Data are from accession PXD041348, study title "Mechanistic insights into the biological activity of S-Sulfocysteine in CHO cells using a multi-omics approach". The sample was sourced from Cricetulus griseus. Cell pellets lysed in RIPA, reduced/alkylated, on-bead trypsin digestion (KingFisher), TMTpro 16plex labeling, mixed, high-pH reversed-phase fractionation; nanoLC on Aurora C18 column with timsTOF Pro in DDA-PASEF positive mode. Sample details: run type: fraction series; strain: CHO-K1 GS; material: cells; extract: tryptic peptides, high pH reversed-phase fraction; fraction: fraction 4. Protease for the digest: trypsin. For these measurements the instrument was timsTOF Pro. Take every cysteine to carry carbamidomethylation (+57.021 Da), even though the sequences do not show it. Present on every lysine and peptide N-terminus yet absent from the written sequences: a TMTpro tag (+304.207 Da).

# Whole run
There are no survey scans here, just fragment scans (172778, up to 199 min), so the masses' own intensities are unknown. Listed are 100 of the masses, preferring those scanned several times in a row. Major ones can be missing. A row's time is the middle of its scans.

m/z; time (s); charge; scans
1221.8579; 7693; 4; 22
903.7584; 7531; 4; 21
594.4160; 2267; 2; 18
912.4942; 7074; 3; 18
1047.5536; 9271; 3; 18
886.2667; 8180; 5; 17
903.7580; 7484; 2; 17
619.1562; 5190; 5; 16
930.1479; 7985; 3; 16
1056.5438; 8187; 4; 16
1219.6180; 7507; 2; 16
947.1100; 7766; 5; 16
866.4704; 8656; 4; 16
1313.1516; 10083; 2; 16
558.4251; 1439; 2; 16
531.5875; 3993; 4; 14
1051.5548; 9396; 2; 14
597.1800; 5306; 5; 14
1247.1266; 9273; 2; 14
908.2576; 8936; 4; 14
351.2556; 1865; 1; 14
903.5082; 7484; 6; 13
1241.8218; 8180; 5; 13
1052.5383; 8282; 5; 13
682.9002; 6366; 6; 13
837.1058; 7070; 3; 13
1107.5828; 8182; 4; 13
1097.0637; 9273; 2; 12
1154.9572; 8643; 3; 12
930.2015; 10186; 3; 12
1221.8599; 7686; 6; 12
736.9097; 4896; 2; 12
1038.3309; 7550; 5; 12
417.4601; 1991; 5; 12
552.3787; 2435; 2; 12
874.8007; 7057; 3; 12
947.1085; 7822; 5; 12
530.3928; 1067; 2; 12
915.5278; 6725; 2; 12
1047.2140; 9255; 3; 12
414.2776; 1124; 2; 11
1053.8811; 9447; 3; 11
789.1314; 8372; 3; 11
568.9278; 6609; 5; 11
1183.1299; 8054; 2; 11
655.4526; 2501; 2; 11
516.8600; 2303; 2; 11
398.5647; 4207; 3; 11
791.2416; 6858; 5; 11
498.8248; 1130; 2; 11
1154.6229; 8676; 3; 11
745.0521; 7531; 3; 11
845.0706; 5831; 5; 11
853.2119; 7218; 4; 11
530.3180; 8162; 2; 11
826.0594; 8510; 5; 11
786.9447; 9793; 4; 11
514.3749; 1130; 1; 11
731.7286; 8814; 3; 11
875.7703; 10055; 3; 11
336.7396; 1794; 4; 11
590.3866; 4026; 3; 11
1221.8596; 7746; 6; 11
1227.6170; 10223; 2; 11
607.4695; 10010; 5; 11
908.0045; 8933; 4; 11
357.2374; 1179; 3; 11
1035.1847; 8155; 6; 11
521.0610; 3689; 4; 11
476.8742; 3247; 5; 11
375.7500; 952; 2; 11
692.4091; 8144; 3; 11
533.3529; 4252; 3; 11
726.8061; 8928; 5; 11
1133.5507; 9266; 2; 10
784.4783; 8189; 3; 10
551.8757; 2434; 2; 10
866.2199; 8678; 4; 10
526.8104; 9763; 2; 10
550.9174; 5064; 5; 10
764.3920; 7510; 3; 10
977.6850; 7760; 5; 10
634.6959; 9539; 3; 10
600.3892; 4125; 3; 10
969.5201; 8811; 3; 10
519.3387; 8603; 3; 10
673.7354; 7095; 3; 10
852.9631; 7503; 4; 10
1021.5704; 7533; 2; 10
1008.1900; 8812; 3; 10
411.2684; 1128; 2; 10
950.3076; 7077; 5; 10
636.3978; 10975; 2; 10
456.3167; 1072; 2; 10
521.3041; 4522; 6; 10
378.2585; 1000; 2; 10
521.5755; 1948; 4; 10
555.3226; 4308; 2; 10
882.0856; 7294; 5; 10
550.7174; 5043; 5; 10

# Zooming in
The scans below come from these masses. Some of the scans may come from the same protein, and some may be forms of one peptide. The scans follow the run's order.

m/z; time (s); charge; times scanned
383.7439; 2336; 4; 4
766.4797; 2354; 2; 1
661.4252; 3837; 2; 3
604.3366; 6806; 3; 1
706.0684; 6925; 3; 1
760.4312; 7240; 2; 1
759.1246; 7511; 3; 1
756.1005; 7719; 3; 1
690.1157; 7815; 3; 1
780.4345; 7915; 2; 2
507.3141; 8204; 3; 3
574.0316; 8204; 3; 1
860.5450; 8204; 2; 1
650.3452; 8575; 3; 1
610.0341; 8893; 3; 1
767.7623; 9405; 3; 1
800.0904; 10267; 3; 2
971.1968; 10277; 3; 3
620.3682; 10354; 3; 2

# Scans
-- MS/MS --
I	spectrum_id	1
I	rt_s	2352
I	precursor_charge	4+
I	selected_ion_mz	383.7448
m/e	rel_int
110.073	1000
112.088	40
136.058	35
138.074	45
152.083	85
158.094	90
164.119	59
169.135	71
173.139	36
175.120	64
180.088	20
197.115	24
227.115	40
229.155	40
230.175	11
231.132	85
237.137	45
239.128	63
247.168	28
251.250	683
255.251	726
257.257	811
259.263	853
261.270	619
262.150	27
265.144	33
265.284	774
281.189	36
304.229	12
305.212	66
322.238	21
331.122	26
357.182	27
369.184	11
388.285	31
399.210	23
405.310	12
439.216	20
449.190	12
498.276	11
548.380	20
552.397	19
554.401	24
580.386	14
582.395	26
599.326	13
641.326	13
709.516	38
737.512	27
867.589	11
Top hit: KPVTVHSR - near certain, 99%
Labelled peaks: {"imm H": 110.073, "imm R-17": 112.088, "y1-17": 158.094, "y1": 175.120, "y2": 262.150, "cleaved tag": 305.212, "y3": 399.210, "y4": 498.276, "y5": 599.326, "a1": 709.516, "b1": 737.512}

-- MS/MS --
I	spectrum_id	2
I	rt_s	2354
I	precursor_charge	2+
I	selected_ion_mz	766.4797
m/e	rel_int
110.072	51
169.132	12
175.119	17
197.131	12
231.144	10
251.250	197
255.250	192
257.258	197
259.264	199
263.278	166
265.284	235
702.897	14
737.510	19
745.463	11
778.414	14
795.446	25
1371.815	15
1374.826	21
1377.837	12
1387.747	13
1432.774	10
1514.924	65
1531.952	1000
Top hit: KPVTVHSR - very likely, 90%
Labelled peaks: {"imm H": 110.072, "y1": 175.119, "b1": 737.510, "y7-17": 778.414, "y7": 795.446, "p": 1531.952}

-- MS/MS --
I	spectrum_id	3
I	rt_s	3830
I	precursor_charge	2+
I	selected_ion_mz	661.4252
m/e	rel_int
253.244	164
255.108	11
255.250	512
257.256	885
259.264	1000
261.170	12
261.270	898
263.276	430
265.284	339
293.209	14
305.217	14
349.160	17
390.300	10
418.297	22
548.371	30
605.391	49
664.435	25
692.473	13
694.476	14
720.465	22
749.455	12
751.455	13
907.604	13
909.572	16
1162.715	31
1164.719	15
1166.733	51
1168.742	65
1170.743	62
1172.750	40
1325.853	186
Top hit: unidentified

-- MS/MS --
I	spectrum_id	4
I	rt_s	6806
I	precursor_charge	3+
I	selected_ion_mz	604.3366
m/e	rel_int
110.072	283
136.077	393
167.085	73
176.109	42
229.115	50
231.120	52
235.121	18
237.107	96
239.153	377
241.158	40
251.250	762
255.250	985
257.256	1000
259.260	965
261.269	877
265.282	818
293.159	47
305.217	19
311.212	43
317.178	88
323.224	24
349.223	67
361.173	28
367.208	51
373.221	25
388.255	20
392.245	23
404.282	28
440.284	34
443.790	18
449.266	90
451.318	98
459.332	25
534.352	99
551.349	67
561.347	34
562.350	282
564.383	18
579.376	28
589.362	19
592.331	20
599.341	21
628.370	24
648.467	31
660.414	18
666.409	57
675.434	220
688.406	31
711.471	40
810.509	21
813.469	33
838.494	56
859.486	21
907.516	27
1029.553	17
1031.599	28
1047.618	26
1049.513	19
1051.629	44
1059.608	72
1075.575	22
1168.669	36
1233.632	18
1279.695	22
Top hit: SGIIYCFSQK - near certain, 99%
Labelled peaks: {"imm Y": 136.077, "b1": 392.245, "b2": 449.266, "y1": 451.318, "a3": 534.352, "b3": 562.350, "y2": 579.376, "y3": 666.409, "b4": 675.434, "y4": 813.469, "b5": 838.494}

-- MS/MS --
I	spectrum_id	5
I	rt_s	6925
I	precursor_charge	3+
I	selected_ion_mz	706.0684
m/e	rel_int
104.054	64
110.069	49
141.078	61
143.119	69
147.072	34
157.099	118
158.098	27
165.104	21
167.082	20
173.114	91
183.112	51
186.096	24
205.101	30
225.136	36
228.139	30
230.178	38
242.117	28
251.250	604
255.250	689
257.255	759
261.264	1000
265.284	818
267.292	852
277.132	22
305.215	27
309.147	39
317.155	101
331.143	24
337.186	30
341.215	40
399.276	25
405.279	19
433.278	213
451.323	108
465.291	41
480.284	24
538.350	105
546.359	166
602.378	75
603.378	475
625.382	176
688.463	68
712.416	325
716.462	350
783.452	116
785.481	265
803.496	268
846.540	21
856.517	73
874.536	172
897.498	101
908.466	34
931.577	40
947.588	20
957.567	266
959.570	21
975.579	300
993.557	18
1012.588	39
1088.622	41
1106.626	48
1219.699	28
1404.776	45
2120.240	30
Top hit: QLGISATMLNASSSK - near certain, 99%
Labelled peaks: {"imm M": 104.054, "cleaved tag": 305.215, "a1": 405.279, "b1": 433.278, "y1": 451.323, "y2": 538.350, "b2": 546.359, "b3": 603.378, "y3": 625.382, "a4": 688.463, "y4": 712.416, "b4": 716.462, "y5": 783.452, "b5-18": 785.481, "b5": 803.496, "a6": 846.540, "b6-18": 856.517, "b6": 874.536, "y6": 897.498, "a7": 947.588, "b7-18": 957.567, "b7": 975.579, "y7-17": 993.557, "b8-18": 1088.622, "b8": 1106.626, "b9": 1219.699, "b11": 1404.776}

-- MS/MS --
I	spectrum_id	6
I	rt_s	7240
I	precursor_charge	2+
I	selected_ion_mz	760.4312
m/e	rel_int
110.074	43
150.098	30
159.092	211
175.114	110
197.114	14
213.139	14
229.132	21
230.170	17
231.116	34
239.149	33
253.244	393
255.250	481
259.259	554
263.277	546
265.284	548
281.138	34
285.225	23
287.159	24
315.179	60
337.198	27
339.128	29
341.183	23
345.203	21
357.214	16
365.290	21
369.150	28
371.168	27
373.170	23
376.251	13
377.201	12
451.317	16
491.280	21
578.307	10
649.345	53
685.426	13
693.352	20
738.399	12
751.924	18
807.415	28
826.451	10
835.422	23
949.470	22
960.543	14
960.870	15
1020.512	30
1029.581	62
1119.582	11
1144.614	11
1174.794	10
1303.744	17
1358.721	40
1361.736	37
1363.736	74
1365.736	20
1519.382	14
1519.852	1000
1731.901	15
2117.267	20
Top hit: ADSAWNAVLLR - very likely, 90%
Labelled peaks: {"imm W": 159.092, "b1": 376.251, "b2": 491.280, "b3": 578.307, "b4": 649.345, "y6": 685.426, "p-17^2": 751.924, "b5": 835.422, "b6": 949.470, "b7": 1020.512, "y9": 1029.581, "b8": 1119.582, "y10": 1144.614, "p": 1519.852}

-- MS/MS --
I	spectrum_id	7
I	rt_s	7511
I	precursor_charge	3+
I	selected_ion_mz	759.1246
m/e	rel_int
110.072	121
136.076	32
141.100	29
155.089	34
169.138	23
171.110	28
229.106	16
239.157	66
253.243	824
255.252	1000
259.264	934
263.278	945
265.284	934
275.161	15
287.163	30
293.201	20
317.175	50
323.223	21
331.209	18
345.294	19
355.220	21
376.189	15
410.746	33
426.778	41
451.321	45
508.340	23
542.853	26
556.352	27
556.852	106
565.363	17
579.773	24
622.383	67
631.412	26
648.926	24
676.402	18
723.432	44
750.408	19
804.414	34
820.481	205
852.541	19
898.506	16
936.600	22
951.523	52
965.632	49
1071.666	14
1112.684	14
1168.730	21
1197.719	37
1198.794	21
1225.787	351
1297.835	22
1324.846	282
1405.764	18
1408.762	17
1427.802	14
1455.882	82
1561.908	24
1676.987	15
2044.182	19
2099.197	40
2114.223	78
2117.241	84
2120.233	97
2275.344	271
Top hit: KDIFLVMPTGGGK - near certain, 99%
Labelled peaks: {"y6^2": 410.746, "b2^2": 426.778, "y1": 451.321, "y2": 508.340, "b4^2": 556.852, "y3": 565.363, "y4": 622.383, "y5": 723.432, "y6": 820.481, "b2": 852.541, "y7": 951.523, "b3": 965.632, "b4": 1112.684, "b5": 1225.787, "b6": 1324.846, "b7": 1455.882}

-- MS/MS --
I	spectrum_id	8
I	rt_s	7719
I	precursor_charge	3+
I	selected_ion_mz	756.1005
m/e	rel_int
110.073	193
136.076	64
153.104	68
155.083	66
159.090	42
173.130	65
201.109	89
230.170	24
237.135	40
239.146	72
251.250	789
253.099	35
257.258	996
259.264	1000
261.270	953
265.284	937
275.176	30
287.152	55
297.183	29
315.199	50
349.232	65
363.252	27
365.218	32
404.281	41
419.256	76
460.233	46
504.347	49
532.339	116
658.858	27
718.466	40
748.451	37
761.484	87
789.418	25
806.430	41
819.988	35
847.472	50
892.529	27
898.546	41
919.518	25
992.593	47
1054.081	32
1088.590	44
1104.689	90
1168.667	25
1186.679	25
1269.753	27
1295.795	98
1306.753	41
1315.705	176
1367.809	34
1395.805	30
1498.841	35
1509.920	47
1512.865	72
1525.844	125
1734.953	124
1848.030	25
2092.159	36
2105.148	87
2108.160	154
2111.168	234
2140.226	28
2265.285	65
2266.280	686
Top hit: NIPMSISDIVKPGMR - very likely, 90%
Labelled peaks: {"b1": 419.256, "y4": 460.233, "a2": 504.347, "b2": 532.339, "b5": 847.472, "y5": 892.529, "y7": 1104.689, "y9": 1306.753, "y13": 1734.953, "y14": 1848.030, "b14": 2092.159, "p": 2266.280}

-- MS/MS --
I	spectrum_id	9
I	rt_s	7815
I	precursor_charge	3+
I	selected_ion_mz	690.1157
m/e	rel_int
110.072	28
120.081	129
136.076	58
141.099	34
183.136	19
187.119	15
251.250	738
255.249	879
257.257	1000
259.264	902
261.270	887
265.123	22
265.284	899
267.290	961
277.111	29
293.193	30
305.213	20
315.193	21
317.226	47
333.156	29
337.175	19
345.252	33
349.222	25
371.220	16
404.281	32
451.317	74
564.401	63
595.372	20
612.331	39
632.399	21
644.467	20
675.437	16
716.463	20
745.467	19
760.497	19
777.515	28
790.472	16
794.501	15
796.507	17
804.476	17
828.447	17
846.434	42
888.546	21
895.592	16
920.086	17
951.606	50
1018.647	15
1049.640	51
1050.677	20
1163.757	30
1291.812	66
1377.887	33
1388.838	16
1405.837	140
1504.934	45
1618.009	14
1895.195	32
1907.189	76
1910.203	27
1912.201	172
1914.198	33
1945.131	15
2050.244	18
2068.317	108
Top hit: VKDVLQNVLK - very likely, 90%
Labelled peaks: {"cleaved tag": 305.213, "b1": 404.281, "y1": 451.317, "y2": 564.401, "y4": 777.515, "y5-17": 888.546, "b3": 951.606, "y6": 1018.647, "b4": 1050.677, "b5": 1163.757, "b6": 1291.812, "b7-17": 1388.838, "b8": 1504.934, "b9": 1618.009, "p": 2068.317}

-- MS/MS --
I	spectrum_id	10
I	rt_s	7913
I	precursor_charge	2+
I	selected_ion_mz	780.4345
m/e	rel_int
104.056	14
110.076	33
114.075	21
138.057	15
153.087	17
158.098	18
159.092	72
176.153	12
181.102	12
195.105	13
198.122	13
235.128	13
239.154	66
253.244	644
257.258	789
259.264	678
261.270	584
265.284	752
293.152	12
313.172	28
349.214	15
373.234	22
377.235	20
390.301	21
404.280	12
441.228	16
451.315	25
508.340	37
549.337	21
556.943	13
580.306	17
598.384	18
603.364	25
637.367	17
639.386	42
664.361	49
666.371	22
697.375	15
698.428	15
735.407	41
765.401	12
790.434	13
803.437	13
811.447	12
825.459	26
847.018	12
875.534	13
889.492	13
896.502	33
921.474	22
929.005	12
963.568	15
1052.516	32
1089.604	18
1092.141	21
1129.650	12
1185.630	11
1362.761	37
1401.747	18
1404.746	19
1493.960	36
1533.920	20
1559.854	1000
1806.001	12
Top hit: LMDAWMGK - very likely, 90%
Labelled peaks: {"imm W": 159.092, "a1": 390.301, "y1": 451.315, "y2": 508.340, "b2": 549.337, "y3": 639.386, "b3": 664.361, "b4": 735.407, "y4": 825.459, "y5": 896.502, "b5": 921.474, "b6": 1052.516, "p": 1559.854}

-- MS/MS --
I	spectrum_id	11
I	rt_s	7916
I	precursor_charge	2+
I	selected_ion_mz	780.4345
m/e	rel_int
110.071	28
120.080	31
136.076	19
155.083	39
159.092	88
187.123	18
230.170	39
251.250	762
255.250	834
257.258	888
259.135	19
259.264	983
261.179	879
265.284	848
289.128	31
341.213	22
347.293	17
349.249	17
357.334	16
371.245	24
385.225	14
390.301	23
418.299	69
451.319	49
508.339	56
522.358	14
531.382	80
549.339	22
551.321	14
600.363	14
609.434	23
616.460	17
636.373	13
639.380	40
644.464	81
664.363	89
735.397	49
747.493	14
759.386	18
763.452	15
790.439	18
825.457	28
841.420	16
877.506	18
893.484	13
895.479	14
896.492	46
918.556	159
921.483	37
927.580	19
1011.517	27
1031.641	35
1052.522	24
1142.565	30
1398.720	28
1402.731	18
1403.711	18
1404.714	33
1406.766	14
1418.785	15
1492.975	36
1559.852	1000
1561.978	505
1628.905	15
The same precursor as scan 10 and at about the same time. Recurring here: scan 10's b4, b5, b6, y1, y2, y3, y4 and y5.
Top hit: LMDAWMGK - very likely, 90%
Labelled peaks: {"imm W": 159.092, "a1": 390.301, "b1": 418.299, "y1": 451.319, "y2": 508.339, "b2": 549.339, "a3": 636.373, "y3": 639.380, "b3": 664.363, "b4": 735.397, "y4": 825.457, "a5": 893.484, "y5": 896.492, "b5": 921.483, "y6": 1011.517, "b6": 1052.522, "y7": 1142.565, "p": 1559.852}

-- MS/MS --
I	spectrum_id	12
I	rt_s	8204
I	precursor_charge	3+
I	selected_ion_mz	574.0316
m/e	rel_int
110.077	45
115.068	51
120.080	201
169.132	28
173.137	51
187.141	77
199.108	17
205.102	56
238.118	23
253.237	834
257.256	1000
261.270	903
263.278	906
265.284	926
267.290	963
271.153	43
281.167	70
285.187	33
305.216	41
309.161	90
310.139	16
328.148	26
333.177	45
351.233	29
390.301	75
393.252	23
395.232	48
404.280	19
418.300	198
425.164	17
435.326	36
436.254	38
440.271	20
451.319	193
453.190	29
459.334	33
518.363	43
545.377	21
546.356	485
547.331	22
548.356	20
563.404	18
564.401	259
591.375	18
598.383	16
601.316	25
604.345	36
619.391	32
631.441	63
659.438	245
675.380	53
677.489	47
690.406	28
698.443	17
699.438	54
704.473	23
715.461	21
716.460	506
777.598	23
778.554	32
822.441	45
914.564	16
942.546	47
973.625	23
Top hit: LQLGPETLLK - near certain, 99%
Labelled peaks: {"cleaved tag": 305.216, "int PET-18": 310.139, "int PET": 328.148, "a1": 390.301, "b1": 418.300, "y1": 451.319, "a2": 518.363, "b2": 546.356, "y2": 564.401, "a3": 631.441, "b3": 659.438, "y3": 677.489, "b4-18": 698.443, "b4-17": 699.438, "b4": 716.460, "a6": 914.564, "b6": 942.546}

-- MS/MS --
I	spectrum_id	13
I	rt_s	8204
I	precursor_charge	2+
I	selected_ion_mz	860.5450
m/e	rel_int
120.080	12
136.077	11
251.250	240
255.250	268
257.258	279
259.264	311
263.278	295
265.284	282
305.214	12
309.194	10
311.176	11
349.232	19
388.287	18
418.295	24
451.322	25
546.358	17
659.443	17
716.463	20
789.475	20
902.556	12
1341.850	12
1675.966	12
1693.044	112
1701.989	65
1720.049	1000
The same neutral mass as scan 12, in a different charge state and at about the same time. Recurring here: scan 12's b1, b2, b3, b4 and y1.
Top hit: LQLGPETLLK - very likely, 90%
Labelled peaks: {"cleaved tag": 305.214, "b1": 418.295, "y1": 451.322, "b2": 546.358, "b3": 659.443, "b4": 716.463}

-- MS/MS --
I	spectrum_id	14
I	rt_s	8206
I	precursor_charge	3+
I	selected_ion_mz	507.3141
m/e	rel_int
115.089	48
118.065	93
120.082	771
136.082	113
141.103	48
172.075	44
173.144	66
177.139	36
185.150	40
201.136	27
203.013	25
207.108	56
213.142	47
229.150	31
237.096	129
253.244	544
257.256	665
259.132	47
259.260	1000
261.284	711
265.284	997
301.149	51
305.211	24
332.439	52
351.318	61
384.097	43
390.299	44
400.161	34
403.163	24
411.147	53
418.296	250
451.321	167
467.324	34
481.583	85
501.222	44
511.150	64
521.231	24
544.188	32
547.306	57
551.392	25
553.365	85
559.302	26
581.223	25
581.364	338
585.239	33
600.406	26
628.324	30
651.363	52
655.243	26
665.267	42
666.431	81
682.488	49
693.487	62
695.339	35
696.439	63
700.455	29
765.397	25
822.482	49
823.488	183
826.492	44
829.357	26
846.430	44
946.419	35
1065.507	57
Top hit: LYIEFVK - very likely, 95%
Labelled peaks: {"imm F": 120.082, "a1": 390.299, "b1": 418.296, "y1": 451.321, "a2": 553.365, "b2": 581.364, "b4": 823.488, "y4": 826.492}

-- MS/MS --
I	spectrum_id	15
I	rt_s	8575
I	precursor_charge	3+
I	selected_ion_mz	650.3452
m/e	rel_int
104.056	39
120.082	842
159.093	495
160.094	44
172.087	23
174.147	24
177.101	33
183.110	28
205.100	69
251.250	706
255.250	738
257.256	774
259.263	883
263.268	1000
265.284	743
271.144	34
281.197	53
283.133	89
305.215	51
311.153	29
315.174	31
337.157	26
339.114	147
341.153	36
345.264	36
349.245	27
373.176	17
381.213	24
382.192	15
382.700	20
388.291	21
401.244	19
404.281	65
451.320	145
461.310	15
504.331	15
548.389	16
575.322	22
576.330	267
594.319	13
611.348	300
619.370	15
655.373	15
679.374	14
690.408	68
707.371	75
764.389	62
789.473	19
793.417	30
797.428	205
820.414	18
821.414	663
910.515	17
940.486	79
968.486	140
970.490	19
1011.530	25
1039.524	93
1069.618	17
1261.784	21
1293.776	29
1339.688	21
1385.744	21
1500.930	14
Top hit: VGDMGGFAIWCK - near certain, 99%
Labelled peaks: {"imm F": 120.082, "imm W": 159.093, "cleaved tag": 305.215, "b1": 404.281, "y1": 451.320, "b2": 461.310, "b3": 576.330, "y2-17": 594.319, "y2": 611.348, "a4": 679.374, "b4": 707.371, "b5": 764.389, "a6": 793.417, "y3": 797.428, "b6": 821.414, "y4": 910.515, "a7": 940.486, "b7": 968.486, "a8": 1011.530, "b8": 1039.524}

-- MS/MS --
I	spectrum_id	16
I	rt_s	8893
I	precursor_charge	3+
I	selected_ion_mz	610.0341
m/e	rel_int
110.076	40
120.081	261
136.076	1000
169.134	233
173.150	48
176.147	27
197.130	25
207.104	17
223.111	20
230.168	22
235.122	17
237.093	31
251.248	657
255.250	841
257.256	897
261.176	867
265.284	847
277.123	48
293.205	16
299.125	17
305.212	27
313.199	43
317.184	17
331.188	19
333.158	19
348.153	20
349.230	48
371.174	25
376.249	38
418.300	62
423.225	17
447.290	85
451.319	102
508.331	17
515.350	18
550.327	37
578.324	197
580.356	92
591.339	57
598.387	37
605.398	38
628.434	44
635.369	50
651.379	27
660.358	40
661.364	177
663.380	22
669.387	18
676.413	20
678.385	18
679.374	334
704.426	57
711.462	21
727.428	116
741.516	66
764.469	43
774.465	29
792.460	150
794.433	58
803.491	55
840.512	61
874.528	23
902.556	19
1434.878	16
Top hit: AAMTIPVIFEK - near certain, 99%
Labelled peaks: {"imm F": 120.081, "cleaved tag": 305.212, "b1": 376.249, "b2": 447.290, "y1": 451.319, "a3": 550.327, "b3": 578.324, "y2": 580.356, "a4": 651.379, "b4-18": 661.364, "b4": 679.374, "y3": 727.428, "b5": 792.460, "y4": 840.512}

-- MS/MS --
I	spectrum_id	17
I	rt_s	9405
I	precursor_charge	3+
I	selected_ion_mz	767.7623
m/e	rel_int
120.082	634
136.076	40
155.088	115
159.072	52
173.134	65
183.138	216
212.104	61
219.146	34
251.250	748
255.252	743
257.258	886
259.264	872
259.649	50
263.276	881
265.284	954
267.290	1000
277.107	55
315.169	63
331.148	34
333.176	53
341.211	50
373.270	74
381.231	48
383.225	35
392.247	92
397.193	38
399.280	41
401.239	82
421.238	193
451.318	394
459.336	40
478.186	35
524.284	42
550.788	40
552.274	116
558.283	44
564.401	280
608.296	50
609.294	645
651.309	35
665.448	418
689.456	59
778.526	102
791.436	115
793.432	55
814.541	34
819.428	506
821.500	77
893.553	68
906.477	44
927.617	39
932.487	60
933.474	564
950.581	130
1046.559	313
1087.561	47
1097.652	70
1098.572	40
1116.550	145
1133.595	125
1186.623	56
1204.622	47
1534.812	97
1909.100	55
Top hit: SCGPLNLSAFGDLTIK - near certain, 99%
Labelled peaks: {"imm F": 120.082, "b1": 392.247, "y1": 451.318, "a2": 524.284, "b2": 552.274, "y2": 564.401, "b3": 609.294, "y3": 665.448, "y4": 778.526, "a5": 791.436, "b5": 819.428, "y5": 893.553, "b6": 933.474, "y6": 950.581, "b7": 1046.559, "y7": 1097.652, "b8-17": 1116.550, "b8": 1133.595, "b9-18": 1186.623, "b9": 1204.622}

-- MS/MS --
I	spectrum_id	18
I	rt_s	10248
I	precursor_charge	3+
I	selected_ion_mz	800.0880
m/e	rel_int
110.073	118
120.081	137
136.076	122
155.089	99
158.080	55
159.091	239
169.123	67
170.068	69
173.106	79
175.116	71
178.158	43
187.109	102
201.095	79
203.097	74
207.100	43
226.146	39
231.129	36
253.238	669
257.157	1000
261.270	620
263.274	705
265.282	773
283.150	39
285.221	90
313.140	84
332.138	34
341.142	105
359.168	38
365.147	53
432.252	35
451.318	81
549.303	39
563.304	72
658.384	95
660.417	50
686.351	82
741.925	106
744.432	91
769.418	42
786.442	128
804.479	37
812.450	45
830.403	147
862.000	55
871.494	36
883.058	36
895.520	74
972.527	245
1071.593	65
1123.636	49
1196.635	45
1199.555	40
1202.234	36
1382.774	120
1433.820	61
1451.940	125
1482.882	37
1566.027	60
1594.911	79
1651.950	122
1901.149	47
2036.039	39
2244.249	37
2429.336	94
Top hit: YMSSGPVVAMVWQGLDVVR - very likely, 90%
Labelled peaks: {"imm Y": 136.076, "imm W": 159.091, "y1": 175.116, "y2-17": 257.157, "y6": 658.384, "b3": 686.351, "y7-17": 769.418, "y7": 786.442, "b5": 830.403, "y8": 972.527, "y9": 1071.593, "b9": 1196.635}

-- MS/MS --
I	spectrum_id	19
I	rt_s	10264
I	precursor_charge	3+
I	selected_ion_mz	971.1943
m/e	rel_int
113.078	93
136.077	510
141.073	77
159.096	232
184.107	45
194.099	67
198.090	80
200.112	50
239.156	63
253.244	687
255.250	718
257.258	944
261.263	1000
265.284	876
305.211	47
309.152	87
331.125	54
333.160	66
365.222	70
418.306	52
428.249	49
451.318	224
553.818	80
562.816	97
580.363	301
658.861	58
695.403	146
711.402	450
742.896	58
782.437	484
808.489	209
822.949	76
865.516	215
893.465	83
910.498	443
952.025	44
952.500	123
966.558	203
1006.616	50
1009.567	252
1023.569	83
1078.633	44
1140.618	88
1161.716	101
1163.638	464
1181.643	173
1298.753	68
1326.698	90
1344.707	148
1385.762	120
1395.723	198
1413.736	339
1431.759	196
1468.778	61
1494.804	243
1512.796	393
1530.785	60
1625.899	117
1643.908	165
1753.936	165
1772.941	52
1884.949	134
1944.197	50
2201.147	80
Top hit: IYNLGTGTGYSVLQMVQAMEK - near certain, 99%
Labelled peaks: {"imm Y": 136.077, "b1": 418.306, "int SVLQ": 428.249, "y1": 451.318, "y2": 580.363, "b3": 695.403, "y3": 711.402, "y4": 782.437, "b4": 808.489, "b5": 865.516, "y5-17": 893.465, "y5": 910.498, "b6": 966.558, "y6": 1009.567, "b7": 1023.569, "y7": 1140.618, "b9-18": 1163.638, "b9": 1181.643, "b10-18": 1326.698, "b10": 1344.707, "b11-18": 1413.736, "b11": 1431.759, "b12-18": 1512.796, "b12": 1530.785, "b13-18": 1625.899, "b13": 1643.908, "b14-18": 1753.936, "b15-18": 1884.949, "b18": 2201.147}

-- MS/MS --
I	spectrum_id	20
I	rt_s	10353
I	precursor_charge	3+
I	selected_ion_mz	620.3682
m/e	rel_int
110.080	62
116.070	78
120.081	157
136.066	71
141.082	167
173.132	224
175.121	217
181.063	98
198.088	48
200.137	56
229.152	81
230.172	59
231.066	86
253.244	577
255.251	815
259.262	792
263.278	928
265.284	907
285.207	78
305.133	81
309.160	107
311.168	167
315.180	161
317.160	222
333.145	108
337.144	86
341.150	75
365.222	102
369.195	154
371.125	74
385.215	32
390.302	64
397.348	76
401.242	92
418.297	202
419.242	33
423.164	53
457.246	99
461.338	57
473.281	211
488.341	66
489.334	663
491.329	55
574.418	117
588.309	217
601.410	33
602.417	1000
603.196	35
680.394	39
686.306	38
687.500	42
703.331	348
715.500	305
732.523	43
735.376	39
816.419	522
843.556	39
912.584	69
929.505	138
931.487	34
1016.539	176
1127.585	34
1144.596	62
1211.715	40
Top hit: IALLQSLLDDANLR - near certain, 99%
Labelled peaks: {"y1": 175.121, "y3-17": 385.215, "a1": 390.302, "b1": 418.297, "a2": 461.338, "y4": 473.281, "b2": 489.334, "a3": 574.418, "y5": 588.309, "b3": 602.417, "y6-17": 686.306, "y6": 703.331, "b4": 715.500, "y7": 816.419, "b5": 843.556, "b6-18": 912.584, "y8": 929.505, "y9": 1016.539, "y10": 1144.596}

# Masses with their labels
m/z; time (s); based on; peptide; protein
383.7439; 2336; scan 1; KPVTVHSR; Rpl19
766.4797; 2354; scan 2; KPVTVHSR; Rpl19
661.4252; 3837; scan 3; unknown; -
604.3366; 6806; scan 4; SGIIYCFSQK; Recql
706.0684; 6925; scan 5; QLGISATMLNASSSK; Recql
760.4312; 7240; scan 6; ADSAWNAVLLR; Gale
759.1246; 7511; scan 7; KDIFLVMPTGGGK; Recql
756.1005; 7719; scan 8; NIPMSISDIVKPGMR; Dnajb4
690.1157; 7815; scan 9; VKDVLQNVLK; Recql
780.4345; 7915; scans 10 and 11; LMDAWMGK; Recql
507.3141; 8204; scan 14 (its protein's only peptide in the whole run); LYIEFVK; Mlec (rests on one peptide)
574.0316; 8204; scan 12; LQLGPETLLK; Alpha-methylacyl-CoA racemase (A0A3L7I507)
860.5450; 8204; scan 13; LQLGPETLLK; Alpha-methylacyl-CoA racemase (A0A3L7I507)
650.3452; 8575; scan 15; VGDMGGFAIWCK; Mvb12a
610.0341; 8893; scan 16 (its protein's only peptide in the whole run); AAMTIPVIFEK; Tep1 (rests on one peptide)
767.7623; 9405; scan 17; SCGPLNLSAFGDLTIK; Mvb12a
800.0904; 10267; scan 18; YMSSGPVVAMVWQGLDVVR; Nme3
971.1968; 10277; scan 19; IYNLGTGTGYSVLQMVQAMEK; Gale
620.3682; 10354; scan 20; IALLQSLLDDANLR; Protein Hook homolog 3 (A0A8C2LUY1)

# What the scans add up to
- Scans 4, 5, 7, 9, 10 and 11: 5 peptides of ATP-dependent DNA helicase (Recql, G3HH18). These scans cover residues 79-88, 107-119, 153-167, 316-325 and 515-522 of its 648 residues.
- Scans 6 and 19: 2 peptides of UDP-glucose 4-epimerase (Gale, A0A9J7K2W2). These scans cover residues 190-200 and 282-302 of its 364 residues.
- Scans 15 and 17: 2 peptides of Multivesicular body subunit 12A (Mvb12a, G3H4D9). These scans cover residues 135-146 and 228-243 of its 271 residues.